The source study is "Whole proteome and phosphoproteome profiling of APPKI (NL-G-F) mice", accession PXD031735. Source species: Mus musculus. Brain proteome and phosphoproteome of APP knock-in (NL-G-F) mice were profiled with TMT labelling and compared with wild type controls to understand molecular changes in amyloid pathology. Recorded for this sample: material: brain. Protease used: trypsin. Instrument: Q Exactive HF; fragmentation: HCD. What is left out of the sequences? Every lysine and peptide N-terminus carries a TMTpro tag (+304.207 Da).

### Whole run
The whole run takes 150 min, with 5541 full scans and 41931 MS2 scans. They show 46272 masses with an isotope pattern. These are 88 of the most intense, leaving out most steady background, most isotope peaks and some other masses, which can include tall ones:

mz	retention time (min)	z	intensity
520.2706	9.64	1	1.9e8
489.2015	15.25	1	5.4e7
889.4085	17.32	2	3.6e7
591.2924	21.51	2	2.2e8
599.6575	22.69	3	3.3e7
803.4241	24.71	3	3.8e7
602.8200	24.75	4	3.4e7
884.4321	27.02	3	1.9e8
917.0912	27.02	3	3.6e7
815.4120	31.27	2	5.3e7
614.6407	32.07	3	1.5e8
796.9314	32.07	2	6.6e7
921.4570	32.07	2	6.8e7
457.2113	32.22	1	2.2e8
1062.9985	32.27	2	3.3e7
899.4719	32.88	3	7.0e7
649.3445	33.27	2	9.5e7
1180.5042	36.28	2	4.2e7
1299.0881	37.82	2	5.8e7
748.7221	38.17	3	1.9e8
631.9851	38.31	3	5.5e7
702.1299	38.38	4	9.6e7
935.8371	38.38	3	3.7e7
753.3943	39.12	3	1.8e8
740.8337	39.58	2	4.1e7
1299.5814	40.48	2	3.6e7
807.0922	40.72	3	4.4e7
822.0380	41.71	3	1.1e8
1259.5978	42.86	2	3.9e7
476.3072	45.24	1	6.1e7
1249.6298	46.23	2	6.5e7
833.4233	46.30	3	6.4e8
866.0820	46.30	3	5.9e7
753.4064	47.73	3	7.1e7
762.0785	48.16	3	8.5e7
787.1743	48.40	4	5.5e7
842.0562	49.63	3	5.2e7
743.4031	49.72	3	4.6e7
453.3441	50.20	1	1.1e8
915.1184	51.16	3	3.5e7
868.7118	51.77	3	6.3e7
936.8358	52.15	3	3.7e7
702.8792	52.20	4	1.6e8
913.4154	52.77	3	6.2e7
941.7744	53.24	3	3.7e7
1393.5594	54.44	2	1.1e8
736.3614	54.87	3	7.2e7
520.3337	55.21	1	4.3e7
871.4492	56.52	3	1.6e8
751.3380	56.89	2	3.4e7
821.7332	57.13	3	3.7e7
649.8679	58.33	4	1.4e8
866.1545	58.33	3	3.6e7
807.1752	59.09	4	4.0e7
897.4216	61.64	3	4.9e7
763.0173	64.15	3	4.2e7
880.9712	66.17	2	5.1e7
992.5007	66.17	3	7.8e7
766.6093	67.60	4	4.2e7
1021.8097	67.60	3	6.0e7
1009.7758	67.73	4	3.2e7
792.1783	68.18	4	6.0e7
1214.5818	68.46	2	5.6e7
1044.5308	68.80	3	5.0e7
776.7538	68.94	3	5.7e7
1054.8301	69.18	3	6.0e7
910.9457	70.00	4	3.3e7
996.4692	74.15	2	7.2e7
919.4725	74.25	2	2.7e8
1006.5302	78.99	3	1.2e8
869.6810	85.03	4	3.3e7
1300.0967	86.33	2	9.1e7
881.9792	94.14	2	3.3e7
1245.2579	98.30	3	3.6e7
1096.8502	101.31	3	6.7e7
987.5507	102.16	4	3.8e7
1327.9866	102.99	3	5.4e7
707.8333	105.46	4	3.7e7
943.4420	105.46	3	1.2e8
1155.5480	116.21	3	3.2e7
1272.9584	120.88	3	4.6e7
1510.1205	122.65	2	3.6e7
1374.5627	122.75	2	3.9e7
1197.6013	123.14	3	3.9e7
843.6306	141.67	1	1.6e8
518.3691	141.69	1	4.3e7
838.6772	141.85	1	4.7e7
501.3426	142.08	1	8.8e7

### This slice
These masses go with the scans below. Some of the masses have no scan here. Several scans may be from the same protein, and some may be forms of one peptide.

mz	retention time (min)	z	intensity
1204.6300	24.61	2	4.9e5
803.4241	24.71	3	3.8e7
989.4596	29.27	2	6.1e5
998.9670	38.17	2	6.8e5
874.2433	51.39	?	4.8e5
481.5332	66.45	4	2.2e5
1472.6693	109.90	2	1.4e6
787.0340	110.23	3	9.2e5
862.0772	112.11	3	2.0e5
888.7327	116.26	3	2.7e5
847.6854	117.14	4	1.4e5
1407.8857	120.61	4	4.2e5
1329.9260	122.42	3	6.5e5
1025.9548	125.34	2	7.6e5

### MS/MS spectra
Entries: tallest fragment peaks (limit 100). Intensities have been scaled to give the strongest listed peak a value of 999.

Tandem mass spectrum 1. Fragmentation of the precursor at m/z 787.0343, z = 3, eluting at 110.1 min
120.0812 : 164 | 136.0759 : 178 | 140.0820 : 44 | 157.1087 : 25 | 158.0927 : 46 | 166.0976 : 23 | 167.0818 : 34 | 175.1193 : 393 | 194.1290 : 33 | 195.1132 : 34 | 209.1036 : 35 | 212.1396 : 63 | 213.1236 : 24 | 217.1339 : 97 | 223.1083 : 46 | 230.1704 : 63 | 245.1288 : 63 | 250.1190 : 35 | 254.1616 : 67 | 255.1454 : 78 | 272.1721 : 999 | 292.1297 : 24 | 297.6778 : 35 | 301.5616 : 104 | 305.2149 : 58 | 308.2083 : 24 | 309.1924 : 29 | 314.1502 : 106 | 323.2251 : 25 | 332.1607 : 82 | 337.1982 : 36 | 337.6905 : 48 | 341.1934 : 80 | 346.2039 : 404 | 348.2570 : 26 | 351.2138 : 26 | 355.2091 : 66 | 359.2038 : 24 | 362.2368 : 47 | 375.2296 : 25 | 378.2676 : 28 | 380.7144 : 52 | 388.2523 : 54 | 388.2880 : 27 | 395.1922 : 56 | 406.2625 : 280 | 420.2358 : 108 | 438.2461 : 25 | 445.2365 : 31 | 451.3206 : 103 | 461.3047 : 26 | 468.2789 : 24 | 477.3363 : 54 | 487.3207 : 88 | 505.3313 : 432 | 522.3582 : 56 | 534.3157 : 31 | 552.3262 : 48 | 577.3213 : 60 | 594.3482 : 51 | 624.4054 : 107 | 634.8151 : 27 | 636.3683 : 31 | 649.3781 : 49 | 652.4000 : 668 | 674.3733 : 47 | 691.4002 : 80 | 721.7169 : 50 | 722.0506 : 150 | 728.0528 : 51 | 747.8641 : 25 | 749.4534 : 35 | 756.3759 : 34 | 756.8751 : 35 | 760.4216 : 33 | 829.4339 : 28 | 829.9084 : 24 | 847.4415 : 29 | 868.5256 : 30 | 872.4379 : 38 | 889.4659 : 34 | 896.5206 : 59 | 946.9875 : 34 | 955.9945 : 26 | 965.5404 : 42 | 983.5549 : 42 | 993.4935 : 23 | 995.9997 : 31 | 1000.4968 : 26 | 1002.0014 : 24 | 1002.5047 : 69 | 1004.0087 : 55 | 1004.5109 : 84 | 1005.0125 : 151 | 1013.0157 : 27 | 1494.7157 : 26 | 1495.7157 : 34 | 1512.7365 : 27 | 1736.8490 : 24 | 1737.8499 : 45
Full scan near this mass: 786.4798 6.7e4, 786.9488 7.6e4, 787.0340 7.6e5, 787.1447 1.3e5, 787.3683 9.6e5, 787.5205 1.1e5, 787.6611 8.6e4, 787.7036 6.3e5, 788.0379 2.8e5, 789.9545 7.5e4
Call: TVFPFSYQES(ph)PPRS(ph)PR - 90%; TVFPFSY(ph)QESPPRS(ph)PR - 5%
Positional isomers that this scan does not fully resolve.
From: 5'-AMP-activated protein kinase subunit gamma-2 (Prkag2, Q91WG5)
Fragment matches, assuming the first: 175.1193 y1, 272.1721 y2, 395.1922 y6^2, 406.2625 b1, 505.3313 b2, 652.4000 b3, 749.4534 b4, 896.5206 b5, 983.5549 b6, 157.1087 y1-H2O, 158.0927 y1-NH3, 254.1616 y2-H2O, 255.1454 y2-NH3, 341.1934 y3-H3PO4, 594.3482 y5-H3PO4, 297.6778 y5-H3PO4^2, 691.4002 y6-H3PO4, 346.2039 y6-H3PO4^2, 487.3207 b2-H2O, 965.5404 b6-H2O, 378.2676 a1, 477.3363 a2, 624.4054 a3, 868.5256 a5, 195.1132 int PP, 217.1339 int FP-CO, 245.1288 int FP, 292.1297 int YQ, 314.1502 int PFS-H2O, 332.1607 int PFS, 351.2138 int PPR, 120.0812 imm(F), 136.0759 imm(Y), 305.2149 tag ion

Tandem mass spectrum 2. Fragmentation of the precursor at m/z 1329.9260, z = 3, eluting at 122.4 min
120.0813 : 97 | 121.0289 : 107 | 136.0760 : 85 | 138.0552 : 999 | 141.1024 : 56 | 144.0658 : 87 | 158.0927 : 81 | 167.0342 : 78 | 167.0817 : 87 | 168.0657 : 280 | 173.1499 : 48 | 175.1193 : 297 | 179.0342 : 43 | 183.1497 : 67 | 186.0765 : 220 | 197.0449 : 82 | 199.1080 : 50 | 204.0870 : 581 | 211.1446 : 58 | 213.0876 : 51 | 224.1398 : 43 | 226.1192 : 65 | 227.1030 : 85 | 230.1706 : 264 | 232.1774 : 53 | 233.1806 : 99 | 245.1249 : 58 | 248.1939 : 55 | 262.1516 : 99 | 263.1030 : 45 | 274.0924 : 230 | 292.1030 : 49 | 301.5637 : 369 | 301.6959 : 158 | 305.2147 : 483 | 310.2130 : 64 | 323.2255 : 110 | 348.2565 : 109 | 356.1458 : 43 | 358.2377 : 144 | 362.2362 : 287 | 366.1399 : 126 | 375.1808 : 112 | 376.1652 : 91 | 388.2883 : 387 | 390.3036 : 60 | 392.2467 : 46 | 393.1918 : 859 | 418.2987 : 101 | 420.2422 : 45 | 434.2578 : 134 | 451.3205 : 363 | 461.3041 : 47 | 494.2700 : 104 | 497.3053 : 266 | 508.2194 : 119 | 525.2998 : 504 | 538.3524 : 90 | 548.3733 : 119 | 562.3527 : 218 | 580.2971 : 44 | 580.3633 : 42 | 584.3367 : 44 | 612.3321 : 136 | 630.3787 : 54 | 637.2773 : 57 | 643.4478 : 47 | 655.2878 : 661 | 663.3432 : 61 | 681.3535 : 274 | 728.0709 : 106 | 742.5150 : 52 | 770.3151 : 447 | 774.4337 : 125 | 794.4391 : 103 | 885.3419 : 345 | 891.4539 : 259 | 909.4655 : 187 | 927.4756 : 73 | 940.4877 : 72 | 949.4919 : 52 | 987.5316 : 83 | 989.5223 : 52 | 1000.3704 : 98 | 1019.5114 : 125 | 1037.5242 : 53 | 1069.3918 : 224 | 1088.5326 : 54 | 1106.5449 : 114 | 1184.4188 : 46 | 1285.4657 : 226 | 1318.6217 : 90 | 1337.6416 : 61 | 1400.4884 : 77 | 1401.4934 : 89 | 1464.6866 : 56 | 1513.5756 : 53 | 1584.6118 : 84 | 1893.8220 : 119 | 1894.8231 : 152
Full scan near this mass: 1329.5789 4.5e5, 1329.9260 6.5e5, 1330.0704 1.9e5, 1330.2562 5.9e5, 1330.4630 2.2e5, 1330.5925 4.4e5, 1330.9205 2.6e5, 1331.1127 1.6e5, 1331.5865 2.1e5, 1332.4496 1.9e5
Call: GYSS(ph)LDQSPDEKPLVALDTDS(ph)DDDFDMSR at M+1 - 50%; GYSSLDQS(ph)PDEKPLVALDTDS(ph)DDDFDMSR at M+1 - 45%
Positional isomers that this scan does not fully resolve.
From: Protein FAM219A (Fam219a, Q9D772)
Fragment matches, assuming the first: 175.1193 y1, 262.1516 y2, 393.1918 y3, 508.2194 y4, 655.2878 y5, 770.3151 y6, 885.3419 y7, 1000.3704 y8, 362.2362 b1, 525.2998 b2, 612.3321 b3, 158.0927 y1-NH3, 245.1249 y2-NH3, 375.1808 y3-H2O, 376.1652 y3-NH3, 637.2773 y5-H2O, 1069.3918 y9-H3PO4, 1184.4188 y10-H3PO4, 1285.4657 y11-H3PO4, 1400.4884 y12-H3PO4, 1513.5756 y13-H3PO4, 1584.6118 y14-H3PO4, 1893.8220 y17-H3PO4, 681.3535 b4-H3PO4, 794.4391 b5-H3PO4, 909.4655 b6-H3PO4, 1037.5242 b7-H3PO4, 949.4919 b12-H3PO4^2, 497.3053 a2, 584.3367 a3, 183.1497 int PL-CO, 211.1446 int PL, 213.0876 int PD, 263.1030 int DF, 310.2130 int PLV, 562.3527 int EK, 643.4478 int KPL, 742.5150 int KPLV, 774.4337 int PDEK, 120.0813 imm(F), 136.0760 imm(Y), 305.2147 tag ion, 1401.4934 y12-H3PO4 13C, 1894.8231 y17-H3PO4 13C

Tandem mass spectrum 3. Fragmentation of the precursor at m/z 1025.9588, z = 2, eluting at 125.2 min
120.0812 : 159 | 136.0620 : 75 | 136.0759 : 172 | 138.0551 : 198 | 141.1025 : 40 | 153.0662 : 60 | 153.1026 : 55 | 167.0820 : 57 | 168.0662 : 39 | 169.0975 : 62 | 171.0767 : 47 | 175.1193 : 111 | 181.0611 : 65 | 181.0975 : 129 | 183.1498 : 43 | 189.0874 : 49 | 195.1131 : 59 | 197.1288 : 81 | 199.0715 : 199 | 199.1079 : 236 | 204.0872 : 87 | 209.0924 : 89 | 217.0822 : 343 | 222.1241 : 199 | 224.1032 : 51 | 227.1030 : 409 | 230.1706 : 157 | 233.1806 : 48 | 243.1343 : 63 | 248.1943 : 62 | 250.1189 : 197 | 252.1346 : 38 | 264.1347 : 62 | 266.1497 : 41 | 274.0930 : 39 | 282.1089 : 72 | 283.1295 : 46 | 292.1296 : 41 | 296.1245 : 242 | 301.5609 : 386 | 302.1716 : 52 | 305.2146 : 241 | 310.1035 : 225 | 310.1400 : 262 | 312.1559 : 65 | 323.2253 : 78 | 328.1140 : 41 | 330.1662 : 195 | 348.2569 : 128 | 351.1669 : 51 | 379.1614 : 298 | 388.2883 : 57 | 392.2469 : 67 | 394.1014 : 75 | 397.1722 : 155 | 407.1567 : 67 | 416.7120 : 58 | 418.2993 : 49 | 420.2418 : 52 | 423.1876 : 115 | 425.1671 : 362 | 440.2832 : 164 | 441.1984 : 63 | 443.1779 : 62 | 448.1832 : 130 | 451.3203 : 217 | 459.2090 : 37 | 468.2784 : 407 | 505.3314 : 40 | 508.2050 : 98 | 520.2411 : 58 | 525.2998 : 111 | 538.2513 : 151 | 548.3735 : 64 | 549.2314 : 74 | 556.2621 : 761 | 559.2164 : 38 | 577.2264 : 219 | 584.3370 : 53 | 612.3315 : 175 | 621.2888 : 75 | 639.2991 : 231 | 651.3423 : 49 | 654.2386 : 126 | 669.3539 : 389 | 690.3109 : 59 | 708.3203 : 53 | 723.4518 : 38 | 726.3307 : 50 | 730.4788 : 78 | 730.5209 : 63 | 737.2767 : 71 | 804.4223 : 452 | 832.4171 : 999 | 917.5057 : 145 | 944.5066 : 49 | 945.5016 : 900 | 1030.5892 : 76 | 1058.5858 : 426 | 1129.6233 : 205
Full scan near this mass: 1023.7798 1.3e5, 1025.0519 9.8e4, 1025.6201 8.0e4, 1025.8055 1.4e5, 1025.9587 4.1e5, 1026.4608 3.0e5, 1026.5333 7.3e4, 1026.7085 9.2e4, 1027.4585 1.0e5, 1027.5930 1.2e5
Call: YGSGYLLAST(ph)PES(ph)EL - 90%; YGSGYLLAS(ph)TPES(ph)EL - 10%
Positional isomers that this scan does not fully resolve.
From: Sodium-dependent neutral amino acid transporter SLC6A17 (Slc6a17, Q8BJI1)
Fragment matches, assuming the first: 654.2386 y5, 468.2784 b1, 525.2998 b2, 612.3315 b3, 669.3539 b4, 832.4171 b5, 945.5016 b6, 1058.5858 b7, 1129.6233 b8, 243.1343 y2-H2O, 330.1662 y3-H3PO4, 459.2090 y4-H3PO4, 556.2621 y5-H3PO4, 737.2767 y6-H3PO4, 651.3423 b4-H2O, 440.2832 a1, 584.3370 a3, 804.4223 a5, 917.5057 a6, 1030.5892 a7, 394.1014 int PES(ph), 136.0759 imm(Y), 305.2146 tag ion

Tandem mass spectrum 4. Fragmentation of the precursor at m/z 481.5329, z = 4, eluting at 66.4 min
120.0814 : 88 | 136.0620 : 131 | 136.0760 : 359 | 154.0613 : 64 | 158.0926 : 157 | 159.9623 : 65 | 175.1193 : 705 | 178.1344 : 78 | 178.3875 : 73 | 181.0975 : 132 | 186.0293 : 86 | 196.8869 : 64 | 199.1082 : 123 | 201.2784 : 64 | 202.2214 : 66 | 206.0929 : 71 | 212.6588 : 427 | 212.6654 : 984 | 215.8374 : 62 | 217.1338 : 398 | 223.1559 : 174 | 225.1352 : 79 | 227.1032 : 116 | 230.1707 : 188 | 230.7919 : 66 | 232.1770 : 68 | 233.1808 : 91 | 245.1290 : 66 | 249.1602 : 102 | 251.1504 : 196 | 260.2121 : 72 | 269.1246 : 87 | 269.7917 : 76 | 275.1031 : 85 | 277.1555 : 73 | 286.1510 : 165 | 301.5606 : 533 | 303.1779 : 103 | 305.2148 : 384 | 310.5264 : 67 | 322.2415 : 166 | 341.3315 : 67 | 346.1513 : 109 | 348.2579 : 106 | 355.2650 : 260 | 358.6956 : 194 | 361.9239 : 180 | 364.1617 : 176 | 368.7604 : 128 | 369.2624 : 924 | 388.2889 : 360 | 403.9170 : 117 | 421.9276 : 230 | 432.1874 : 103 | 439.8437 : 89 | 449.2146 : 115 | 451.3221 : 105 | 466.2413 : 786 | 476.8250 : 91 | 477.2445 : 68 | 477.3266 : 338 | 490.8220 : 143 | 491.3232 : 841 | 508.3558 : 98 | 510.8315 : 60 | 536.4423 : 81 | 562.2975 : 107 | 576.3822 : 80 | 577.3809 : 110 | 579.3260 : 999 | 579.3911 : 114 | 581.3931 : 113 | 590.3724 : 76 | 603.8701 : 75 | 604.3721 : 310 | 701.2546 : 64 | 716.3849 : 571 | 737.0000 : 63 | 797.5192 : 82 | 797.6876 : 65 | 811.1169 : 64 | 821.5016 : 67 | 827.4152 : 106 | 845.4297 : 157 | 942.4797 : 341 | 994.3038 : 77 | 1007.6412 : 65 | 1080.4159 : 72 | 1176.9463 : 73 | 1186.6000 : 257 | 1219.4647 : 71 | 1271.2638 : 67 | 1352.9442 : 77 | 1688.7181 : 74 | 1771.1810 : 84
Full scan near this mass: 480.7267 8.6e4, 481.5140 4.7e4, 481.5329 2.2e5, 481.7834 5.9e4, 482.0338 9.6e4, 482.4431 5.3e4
Call: KPFPEHLYQR - 99%
From: Dihydropyrimidinase-related protein 1 (Crmp1, P97427)
Fragment matches: 175.1193 y1, 303.1779 y2, 466.2413 y3, 579.3260 y4, 716.3849 y5, 358.6956 y5^2, 845.4297 y6, 942.4797 y7, 1186.6000 y9, 369.2624 b1^2, 491.3232 b3^2, 604.3721 b5^2, 158.0926 y1-NH3, 286.1510 y2-NH3, 449.2146 y3-NH3, 562.2975 y4-NH3, 827.4152 y6-H2O, 199.1082 int PE-CO, 217.1338 int PF-CO, 223.1559 int HL-CO, 227.1032 int PE, 245.1290 int PF, 249.1602 int LY-CO, 251.1504 int HL, 277.1555 int LY, 346.1513 int PEH-H2O, 364.1617 int PEH, 477.2445 int PEHL, 120.0814 imm(F), 136.0760 imm(Y), 305.2148 tag ion

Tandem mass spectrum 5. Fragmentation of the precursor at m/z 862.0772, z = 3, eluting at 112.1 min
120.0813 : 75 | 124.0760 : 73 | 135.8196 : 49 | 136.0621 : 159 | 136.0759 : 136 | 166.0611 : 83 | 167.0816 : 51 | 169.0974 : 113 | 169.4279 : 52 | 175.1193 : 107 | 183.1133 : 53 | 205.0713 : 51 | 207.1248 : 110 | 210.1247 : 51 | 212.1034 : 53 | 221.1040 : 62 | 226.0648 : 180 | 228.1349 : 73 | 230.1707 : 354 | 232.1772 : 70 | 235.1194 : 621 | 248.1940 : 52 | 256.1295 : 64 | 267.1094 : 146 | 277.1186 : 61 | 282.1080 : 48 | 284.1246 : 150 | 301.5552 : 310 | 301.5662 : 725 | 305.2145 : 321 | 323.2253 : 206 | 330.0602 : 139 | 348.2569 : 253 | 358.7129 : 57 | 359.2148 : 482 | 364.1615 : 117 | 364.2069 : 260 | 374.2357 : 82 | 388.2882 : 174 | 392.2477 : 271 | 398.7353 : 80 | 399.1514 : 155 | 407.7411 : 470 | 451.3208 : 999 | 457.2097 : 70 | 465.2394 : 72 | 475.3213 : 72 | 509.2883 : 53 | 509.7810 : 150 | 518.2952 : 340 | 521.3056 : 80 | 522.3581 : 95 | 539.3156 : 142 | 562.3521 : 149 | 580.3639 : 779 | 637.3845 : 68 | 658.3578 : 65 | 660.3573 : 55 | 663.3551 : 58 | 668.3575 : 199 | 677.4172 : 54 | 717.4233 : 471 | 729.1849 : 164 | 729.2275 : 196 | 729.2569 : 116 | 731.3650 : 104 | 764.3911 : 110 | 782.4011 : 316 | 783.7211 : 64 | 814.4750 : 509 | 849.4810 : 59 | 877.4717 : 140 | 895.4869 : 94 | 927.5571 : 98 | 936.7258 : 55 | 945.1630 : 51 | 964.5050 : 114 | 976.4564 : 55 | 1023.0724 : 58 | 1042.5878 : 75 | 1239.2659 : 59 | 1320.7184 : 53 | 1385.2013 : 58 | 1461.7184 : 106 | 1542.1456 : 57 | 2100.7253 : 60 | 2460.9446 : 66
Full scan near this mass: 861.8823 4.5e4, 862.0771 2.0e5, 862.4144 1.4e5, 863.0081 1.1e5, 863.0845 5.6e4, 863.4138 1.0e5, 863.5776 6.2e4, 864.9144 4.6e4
Call: SFENIS(ph)VDS(ph)VDLPHEK - 99%
From: Rho GTPase-activating protein 29 (Arhgap29, Q8CGF1)
Fragment matches: 451.3208 y1, 580.3639 y2, 717.4233 y3, 359.2148 y3^2, 814.4750 y4, 407.7411 y4^2, 927.5571 y5, 1042.5878 y6, 392.2477 b1, 539.3156 b2, 668.3575 b3, 782.4011 b4, 895.4869 b5, 562.3521 y2-H2O, 398.7353 y4-H2O^2, 663.3551 y9-H3PO4^2, 521.3056 b2-H2O, 764.3911 b4-H2O, 877.4717 b5-H2O, 964.5050 b6-H3PO4, 207.1248 int PH-CO, 228.1349 int NI, 235.1194 int PH, 267.1094 int HE, 277.1186 int FE, 364.1615 int PHE, 120.0813 imm(F), 305.2145 tag ion

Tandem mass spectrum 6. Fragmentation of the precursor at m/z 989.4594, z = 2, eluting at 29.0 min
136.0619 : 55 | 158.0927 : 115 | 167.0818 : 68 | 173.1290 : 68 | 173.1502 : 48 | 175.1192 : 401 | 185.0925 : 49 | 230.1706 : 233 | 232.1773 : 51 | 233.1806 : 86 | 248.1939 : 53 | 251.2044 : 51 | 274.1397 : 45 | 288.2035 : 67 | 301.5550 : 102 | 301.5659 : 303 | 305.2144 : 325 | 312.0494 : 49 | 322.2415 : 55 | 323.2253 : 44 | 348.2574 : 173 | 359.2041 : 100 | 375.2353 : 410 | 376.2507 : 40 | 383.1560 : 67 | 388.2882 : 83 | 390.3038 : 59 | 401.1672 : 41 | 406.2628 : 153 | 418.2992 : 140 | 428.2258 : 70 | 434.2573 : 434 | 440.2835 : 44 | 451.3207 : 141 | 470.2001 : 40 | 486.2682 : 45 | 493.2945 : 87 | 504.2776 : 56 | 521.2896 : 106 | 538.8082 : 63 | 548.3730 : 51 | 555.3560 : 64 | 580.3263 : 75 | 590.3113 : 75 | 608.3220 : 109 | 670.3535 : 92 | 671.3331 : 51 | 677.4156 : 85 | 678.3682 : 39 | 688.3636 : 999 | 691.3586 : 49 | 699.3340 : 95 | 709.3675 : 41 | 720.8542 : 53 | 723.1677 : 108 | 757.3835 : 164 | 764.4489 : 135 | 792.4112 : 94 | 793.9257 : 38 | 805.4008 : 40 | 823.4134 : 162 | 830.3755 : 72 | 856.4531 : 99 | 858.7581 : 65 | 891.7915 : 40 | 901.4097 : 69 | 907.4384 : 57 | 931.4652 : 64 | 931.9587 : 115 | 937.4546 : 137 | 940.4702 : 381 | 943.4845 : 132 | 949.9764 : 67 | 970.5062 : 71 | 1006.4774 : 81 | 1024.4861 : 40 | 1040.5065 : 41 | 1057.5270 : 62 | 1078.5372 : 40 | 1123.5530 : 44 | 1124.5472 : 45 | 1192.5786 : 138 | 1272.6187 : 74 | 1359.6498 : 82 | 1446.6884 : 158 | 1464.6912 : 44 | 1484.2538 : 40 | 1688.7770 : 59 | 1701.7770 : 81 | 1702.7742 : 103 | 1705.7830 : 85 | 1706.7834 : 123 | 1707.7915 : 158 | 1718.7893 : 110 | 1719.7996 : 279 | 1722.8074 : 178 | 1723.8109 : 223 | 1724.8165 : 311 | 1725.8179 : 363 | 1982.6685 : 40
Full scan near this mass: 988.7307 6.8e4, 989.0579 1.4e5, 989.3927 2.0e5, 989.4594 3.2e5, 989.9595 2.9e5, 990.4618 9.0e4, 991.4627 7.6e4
Call: ESSTNNSVS(ph)PSESLR - 99%
From: Transducin-like enhancer protein 3 (Tle3, Q08122)
Fragment matches: 175.1192 y1, 288.2035 y2, 375.2353 y3, 504.2776 y4, 688.3636 y6, 434.2573 b1, 521.2896 b2, 608.3220 b3, 709.3675 b4, 823.4134 b5, 937.4546 b6, 1024.4861 b7, 1123.5530 b8, 158.0927 y1-NH3, 486.2682 y4-H2O, 670.3535 y6-H2O, 671.3331 y6-NH3, 757.3835 y7-H3PO4, 856.4531 y8-H3PO4, 943.4845 y9-H3PO4, 1057.5270 y10-H3PO4, 1272.6187 y12-H3PO4, 1359.6498 y13-H3PO4, 1446.6884 y14-H3PO4, 590.3113 b3-H2O, 691.3586 b4-H2O, 805.4008 b5-H2O, 1006.4774 b7-H2O, 1192.5786 b9-H3PO4, 406.2628 a1, 493.2945 a2, 580.3263 a3, 940.4702 precursor-H3PO4^2, 167.0818 int PS-H2O, 185.0925 int PS, 401.1672 int PSES, 305.2144 tag ion, 1124.5472 b8 13C

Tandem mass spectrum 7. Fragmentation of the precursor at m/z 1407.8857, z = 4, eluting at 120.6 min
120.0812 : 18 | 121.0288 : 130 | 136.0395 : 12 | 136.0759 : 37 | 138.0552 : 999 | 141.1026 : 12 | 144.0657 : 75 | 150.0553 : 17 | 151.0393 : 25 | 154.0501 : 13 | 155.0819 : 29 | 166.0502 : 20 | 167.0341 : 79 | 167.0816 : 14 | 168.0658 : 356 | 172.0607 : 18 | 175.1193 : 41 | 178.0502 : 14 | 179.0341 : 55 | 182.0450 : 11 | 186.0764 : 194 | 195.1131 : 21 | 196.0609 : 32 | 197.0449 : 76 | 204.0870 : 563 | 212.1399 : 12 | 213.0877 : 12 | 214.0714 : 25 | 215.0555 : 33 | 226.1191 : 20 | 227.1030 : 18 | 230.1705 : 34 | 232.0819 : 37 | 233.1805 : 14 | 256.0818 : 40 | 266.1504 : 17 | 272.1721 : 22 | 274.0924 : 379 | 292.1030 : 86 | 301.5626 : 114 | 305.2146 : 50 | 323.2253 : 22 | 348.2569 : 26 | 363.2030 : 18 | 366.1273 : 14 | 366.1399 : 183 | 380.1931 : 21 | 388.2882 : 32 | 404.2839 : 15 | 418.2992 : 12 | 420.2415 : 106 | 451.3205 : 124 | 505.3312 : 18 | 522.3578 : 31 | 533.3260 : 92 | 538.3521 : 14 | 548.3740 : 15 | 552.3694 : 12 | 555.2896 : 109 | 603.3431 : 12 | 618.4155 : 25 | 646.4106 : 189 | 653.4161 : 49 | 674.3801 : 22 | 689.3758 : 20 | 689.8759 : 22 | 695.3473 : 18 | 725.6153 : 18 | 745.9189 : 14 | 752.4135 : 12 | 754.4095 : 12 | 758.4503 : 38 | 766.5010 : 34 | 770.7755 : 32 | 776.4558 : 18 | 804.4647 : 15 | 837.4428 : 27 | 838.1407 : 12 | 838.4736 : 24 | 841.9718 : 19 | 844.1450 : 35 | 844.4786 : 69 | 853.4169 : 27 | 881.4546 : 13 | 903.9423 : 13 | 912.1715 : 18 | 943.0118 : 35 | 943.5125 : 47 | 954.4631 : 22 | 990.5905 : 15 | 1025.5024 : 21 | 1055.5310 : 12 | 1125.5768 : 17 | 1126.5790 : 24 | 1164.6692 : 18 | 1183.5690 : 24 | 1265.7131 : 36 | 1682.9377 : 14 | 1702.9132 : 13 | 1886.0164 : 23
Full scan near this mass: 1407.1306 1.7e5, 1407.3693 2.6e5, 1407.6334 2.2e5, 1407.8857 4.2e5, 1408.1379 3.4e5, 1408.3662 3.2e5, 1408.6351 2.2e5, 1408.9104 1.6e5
Call: DLIPPHVNFSHLTTK with an N-glycan of about 3301 Da, composition not settled - 90%
From: Sodium-dependent neutral amino acid transporter SLC6A17 (Slc6a17, Q8BJI1)
Fragment matches: 451.3205 y1, 552.3694 y2, 653.4161 y3, 766.5010 y4, 990.5905 y6, 420.2415 b1, 533.3260 b2, 646.4106 b3, 505.3312 a2, 618.4155 a3, 138.0552 ox HexNAc fragment, 144.0657 ox HexNAc fragment, 168.0658 ox HexNAc-2H2O, 186.0764 ox HexNAc-H2O, 204.0870 ox HexNAc, 274.0924 ox NeuAc-H2O, 292.1030 ox NeuAc, 366.1399 ox HexHexNAc, 776.4558 Y0^3, 844.1450 Y1^3, 1265.7131 Y1^2, 195.1131 int PP, 120.0812 imm(F), 305.2146 tag ion, 844.4786 Y1^3 13C

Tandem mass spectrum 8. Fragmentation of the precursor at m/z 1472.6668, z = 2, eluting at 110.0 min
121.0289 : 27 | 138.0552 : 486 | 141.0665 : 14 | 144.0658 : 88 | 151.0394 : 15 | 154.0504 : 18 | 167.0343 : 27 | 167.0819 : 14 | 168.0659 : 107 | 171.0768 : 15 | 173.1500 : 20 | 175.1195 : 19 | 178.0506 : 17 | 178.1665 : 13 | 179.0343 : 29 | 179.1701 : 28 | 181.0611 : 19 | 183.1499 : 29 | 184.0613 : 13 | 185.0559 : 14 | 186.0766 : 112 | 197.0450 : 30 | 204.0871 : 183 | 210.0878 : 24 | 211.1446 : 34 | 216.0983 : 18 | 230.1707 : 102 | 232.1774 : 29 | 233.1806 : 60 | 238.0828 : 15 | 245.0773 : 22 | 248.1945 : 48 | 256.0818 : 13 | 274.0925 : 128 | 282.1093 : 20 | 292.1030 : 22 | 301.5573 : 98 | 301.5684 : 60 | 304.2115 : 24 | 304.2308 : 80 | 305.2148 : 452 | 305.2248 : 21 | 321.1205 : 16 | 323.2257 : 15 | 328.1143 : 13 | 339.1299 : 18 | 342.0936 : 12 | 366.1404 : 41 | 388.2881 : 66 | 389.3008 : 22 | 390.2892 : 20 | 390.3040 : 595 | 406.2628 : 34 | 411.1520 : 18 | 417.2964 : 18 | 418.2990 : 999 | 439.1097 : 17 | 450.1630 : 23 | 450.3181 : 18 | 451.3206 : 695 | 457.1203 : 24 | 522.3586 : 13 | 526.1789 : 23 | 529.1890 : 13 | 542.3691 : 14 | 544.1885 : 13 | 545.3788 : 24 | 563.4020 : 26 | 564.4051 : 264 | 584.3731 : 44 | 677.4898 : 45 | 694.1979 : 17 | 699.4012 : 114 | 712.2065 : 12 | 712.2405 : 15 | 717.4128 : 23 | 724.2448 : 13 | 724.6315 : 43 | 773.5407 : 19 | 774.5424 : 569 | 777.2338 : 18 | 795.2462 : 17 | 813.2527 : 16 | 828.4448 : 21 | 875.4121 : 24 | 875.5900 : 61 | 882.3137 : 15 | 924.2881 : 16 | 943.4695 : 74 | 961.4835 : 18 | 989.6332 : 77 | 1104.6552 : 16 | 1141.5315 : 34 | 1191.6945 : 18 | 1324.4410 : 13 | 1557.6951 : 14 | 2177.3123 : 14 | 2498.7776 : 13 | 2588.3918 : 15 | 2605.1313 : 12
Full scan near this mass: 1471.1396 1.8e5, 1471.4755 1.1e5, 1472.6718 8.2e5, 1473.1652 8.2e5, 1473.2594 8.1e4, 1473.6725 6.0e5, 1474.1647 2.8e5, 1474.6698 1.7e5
Call: LPSDEDES(ph)GT(ph)EESDNTPLLK - 40%; LPS(ph)DEDESGT(ph)EESDNTPLLK - 20%; LPS(ph)DEDES(ph)GTEESDNTPLLK - 15%; LPSDEDES(ph)GTEES(ph)DNTPLLK - 10%
Positional isomers that this scan does not fully resolve.
From: Kinase D-interacting substrate of 220 kDa (Kidins220, E9Q9B7)
Fragment matches, assuming the first: 451.3206 y1, 564.4051 y2, 677.4898 y3, 774.5424 y4, 875.5900 y5, 989.6332 y6, 1104.6552 y7, 1191.6945 y8, 418.2990 b1, 717.4128 b4, 961.4835 b6, 584.3731 b3-H2O, 699.4012 b4-H2O, 828.4448 b5-H2O, 943.4695 b6-H2O, 390.3040 a1, 183.1499 int PL-CO, 211.1446 int PL, 216.0983 int NT, 245.0773 int DE, 544.1885 int PSDED, 305.2148 tag ion

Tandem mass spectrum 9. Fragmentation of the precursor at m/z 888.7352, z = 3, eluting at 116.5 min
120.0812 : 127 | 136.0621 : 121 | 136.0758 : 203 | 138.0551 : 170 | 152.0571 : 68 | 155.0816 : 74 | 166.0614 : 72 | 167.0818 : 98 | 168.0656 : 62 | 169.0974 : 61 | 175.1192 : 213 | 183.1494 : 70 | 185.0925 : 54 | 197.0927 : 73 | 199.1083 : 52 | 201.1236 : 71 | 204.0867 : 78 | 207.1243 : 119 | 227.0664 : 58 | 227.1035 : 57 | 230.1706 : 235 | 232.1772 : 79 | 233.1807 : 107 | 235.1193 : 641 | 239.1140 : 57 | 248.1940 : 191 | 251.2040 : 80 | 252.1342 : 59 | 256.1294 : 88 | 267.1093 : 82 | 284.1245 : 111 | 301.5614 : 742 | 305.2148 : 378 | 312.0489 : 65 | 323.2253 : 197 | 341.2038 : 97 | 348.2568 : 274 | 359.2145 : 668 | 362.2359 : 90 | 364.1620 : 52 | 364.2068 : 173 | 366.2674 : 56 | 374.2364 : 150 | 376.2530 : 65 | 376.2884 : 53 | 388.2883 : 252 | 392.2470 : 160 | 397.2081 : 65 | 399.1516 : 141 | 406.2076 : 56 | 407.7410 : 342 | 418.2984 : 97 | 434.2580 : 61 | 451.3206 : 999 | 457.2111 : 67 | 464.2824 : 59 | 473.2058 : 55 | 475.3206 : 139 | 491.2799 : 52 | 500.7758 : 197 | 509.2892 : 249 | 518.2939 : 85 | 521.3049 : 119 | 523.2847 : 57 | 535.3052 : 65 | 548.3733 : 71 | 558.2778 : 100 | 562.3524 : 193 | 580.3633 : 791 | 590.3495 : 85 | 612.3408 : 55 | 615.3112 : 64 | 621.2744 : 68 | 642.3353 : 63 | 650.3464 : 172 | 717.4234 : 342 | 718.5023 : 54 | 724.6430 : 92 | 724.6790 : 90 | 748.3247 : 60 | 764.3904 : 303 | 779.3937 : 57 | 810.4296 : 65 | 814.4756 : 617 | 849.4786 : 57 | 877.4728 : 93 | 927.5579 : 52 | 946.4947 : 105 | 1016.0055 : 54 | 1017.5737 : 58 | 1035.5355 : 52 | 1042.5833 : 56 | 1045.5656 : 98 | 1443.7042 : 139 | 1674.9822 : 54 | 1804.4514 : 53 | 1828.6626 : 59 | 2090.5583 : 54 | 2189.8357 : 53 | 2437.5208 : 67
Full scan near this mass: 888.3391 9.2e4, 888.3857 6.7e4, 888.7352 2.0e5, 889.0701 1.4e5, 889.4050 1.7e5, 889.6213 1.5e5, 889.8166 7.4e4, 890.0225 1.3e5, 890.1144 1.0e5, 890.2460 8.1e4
Compared with scan 5, this peptide measures about 79.97 Da heavier. The peaks in common include that scan's y1, y2, y3, y3^2, y4, y4^2, y5 and y6. Shifted by that mass: scan 5's b3 to 748.3247.
Call: S(ph)FENIS(ph)VDS(ph)VDLPHEK - 50%; other - 50%
From: Rho GTPase-activating protein 29 (Arhgap29, Q8CGF1), if the peptide is right
Fragment matches: 451.3206 y1, 580.3633 y2, 717.4234 y3, 359.2145 y3^2, 814.4756 y4, 407.7410 y4^2, 927.5579 y5, 464.2824 y5^2, 1042.5833 y6, 748.3247 b3, 562.3524 y2-H2O, 521.3049 b2-H3PO4, 650.3464 b3-H3PO4, 764.3904 b4-H3PO4, 877.4728 b5-H3PO4, 364.1620 int PHE, 120.0812 imm(F), 305.2148 tag ion

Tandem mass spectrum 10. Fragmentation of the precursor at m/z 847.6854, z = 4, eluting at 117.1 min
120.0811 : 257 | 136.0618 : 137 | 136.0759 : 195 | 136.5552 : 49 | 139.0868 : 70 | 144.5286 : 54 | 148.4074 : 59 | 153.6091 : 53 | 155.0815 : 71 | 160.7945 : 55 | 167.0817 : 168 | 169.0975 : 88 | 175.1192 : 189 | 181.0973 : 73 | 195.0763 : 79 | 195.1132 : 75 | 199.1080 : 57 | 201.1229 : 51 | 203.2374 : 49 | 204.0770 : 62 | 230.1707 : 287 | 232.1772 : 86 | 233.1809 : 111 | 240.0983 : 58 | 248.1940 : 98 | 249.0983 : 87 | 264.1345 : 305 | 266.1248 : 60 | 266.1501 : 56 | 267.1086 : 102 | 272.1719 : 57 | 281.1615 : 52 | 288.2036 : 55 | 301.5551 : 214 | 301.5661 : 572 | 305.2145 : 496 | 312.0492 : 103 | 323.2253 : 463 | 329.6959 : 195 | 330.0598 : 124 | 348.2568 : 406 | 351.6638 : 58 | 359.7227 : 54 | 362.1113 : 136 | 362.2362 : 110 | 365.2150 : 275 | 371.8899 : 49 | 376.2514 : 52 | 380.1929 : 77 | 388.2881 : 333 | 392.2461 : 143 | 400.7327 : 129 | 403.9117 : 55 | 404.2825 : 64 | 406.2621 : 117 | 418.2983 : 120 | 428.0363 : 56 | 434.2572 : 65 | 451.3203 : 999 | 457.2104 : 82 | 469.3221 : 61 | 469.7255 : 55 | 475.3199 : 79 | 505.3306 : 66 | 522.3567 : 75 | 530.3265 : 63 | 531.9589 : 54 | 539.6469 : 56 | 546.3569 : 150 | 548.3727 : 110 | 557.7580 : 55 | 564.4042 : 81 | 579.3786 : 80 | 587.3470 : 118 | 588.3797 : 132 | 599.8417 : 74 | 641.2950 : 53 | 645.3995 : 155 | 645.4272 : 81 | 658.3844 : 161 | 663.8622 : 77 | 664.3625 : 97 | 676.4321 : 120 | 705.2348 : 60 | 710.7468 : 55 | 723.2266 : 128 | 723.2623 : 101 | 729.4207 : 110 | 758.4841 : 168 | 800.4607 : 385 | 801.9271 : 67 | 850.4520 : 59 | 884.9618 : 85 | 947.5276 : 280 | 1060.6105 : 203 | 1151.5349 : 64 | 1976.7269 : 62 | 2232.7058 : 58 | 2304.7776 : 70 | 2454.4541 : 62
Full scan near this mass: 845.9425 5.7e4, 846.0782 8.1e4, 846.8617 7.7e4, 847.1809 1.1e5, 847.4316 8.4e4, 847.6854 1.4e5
Call: GPAGAAAFLHEPPS(ph)PPPSFDHYLGHK at M+2 - 55%; GPAGAAAFLHEPPSPPPSFDHY(ph)LGHK at M+2 - 25%; GPAGAAAFLHEPPSPPPS(ph)FDHYLGHK at M+2 - 20%
Positional isomers that this scan does not fully resolve.
From: Protein FAM171A2 (Fam171a2, A2A699)
Fragment matches, assuming the first: 451.3203 y1, 588.3797 y2, 645.3995 y3, 758.4841 y4, 362.2362 b1, 530.3265 b3, 587.3470 b4, 658.3844 b5, 729.4207 b6, 800.4607 b7, 947.5276 b8, 1060.6105 b9, 663.8622 b11^2, 362.1113 int PPS(ph), 380.1929 int LHE, 641.2950 int PPPSFD, 120.0811 imm(F), 136.0759 imm(Y), 305.2145 tag ion, 664.3625 b11^2 13C

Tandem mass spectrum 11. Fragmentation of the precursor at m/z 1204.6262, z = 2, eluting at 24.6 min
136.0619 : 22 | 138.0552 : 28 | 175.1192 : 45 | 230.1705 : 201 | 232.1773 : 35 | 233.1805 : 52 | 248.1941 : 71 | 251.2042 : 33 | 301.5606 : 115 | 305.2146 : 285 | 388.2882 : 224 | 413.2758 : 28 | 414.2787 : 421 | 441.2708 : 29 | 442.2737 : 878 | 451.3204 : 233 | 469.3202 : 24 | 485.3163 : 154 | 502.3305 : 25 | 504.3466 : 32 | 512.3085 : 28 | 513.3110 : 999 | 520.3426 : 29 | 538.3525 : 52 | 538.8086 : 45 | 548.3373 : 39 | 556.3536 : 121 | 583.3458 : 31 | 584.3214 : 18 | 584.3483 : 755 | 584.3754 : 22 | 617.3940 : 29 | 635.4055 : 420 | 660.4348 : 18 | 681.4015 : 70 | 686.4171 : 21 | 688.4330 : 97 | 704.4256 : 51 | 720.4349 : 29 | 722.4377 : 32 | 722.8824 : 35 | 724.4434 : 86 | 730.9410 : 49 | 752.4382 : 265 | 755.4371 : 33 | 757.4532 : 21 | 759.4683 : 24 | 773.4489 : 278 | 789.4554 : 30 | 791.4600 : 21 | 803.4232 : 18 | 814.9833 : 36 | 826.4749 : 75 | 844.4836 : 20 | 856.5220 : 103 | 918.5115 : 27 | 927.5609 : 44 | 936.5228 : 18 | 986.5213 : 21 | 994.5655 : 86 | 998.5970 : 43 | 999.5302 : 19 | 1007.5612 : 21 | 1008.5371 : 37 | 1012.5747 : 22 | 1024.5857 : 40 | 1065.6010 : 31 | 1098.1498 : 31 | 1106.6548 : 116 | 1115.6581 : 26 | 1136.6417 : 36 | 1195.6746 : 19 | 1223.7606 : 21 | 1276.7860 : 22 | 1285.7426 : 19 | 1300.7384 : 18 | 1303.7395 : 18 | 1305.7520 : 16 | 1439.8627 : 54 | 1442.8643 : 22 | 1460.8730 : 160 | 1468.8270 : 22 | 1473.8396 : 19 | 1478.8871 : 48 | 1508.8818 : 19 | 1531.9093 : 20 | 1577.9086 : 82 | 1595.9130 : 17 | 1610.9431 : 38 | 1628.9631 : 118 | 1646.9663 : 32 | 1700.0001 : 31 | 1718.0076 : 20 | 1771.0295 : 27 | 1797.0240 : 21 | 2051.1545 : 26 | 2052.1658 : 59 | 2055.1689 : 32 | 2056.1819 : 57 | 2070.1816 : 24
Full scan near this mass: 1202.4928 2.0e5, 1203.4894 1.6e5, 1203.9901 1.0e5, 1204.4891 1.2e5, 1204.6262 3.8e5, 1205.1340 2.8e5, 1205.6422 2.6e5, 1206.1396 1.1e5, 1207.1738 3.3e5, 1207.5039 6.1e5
Call: HAAPAPSAKS(ph)S(ph)PSK - 90%
From: Dihydropyrimidinase-related protein 1 (Crmp1, P97427)
Fragment matches: 451.3204 y1, 538.3525 y2, 635.4055 y3, 442.2737 b1, 513.3110 b2, 584.3483 b3, 681.4015 b4, 752.4382 b5, 936.5228 b7, 1007.5612 b8, 1439.8627 b9, 720.4349 b9^2, 520.3426 y2-H2O, 617.3940 y3-H2O, 704.4256 y4-H3PO4, 1303.7395 y6-H3PO4, 918.5115 b7-H2O, 1508.8818 b10-H3PO4, 414.2787 a1, 485.3163 a2, 556.3536 a3, 724.4434 a5, 504.3466 int AK, 688.4330 int PSAK, 856.5220 int PAPSAK, 305.2146 tag ion

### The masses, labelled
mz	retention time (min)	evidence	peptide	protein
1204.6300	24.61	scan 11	HAAPAPSAKS(ph)S(ph)PSK	Crmp1
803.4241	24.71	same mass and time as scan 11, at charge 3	HAAPAPSAKS(ph)S(ph)PSK	Crmp1
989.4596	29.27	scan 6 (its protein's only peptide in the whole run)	ESSTNNSVS(ph)PSESLR	Tle3 (rests on one peptide)
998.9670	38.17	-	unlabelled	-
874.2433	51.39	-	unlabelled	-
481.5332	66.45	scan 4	KPFPEHLYQR	Crmp1
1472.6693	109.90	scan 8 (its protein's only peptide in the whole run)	LPSDEDES(ph)GT(ph)EESDNTPLLK (site uncertain)	Kidins220 (rests on one peptide)
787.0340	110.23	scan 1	TVFPFSYQES(ph)PPRS(ph)PR (site uncertain)	Prkag2
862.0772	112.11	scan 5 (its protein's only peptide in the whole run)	SFENIS(ph)VDS(ph)VDLPHEK	Arhgap29 (rests on one peptide)
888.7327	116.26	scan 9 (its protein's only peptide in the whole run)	S(ph)FENIS(ph)VDS(ph)VDLPHEK (uncertain)	Arhgap29, if the peptide is right (rests on one peptide)
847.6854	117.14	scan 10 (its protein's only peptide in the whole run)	GPAGAAAFLHEPPS(ph)PPPSFDHYLGHK at M+2 (site uncertain)	Fam171a2 (rests on one peptide)
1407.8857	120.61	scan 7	DLIPPHVNFSHLTTK with an N-glycan of about 3301 Da, composition not settled	Slc6a17
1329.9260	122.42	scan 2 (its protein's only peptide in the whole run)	GYSS(ph)LDQSPDEKPLVALDTDS(ph)DDDFDMSR at M+1 (site uncertain)	Fam219a (rests on one peptide)
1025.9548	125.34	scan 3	YGSGYLLAST(ph)PES(ph)EL (site uncertain)	Slc6a17

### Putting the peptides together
- Scans 3 and 7: 2 peptides of Sodium-dependent neutral amino acid transporter SLC6A17 (Slc6a17, Q8BJI1). These scans cover residues 386-400 and 713-727 of its 727 residues.
- Scans 4 and 11: 2 peptides of Dihydropyrimidinase-related protein 1 (Crmp1, P97427). These scans cover residues 472-481 and 512-525 of its 572 residues.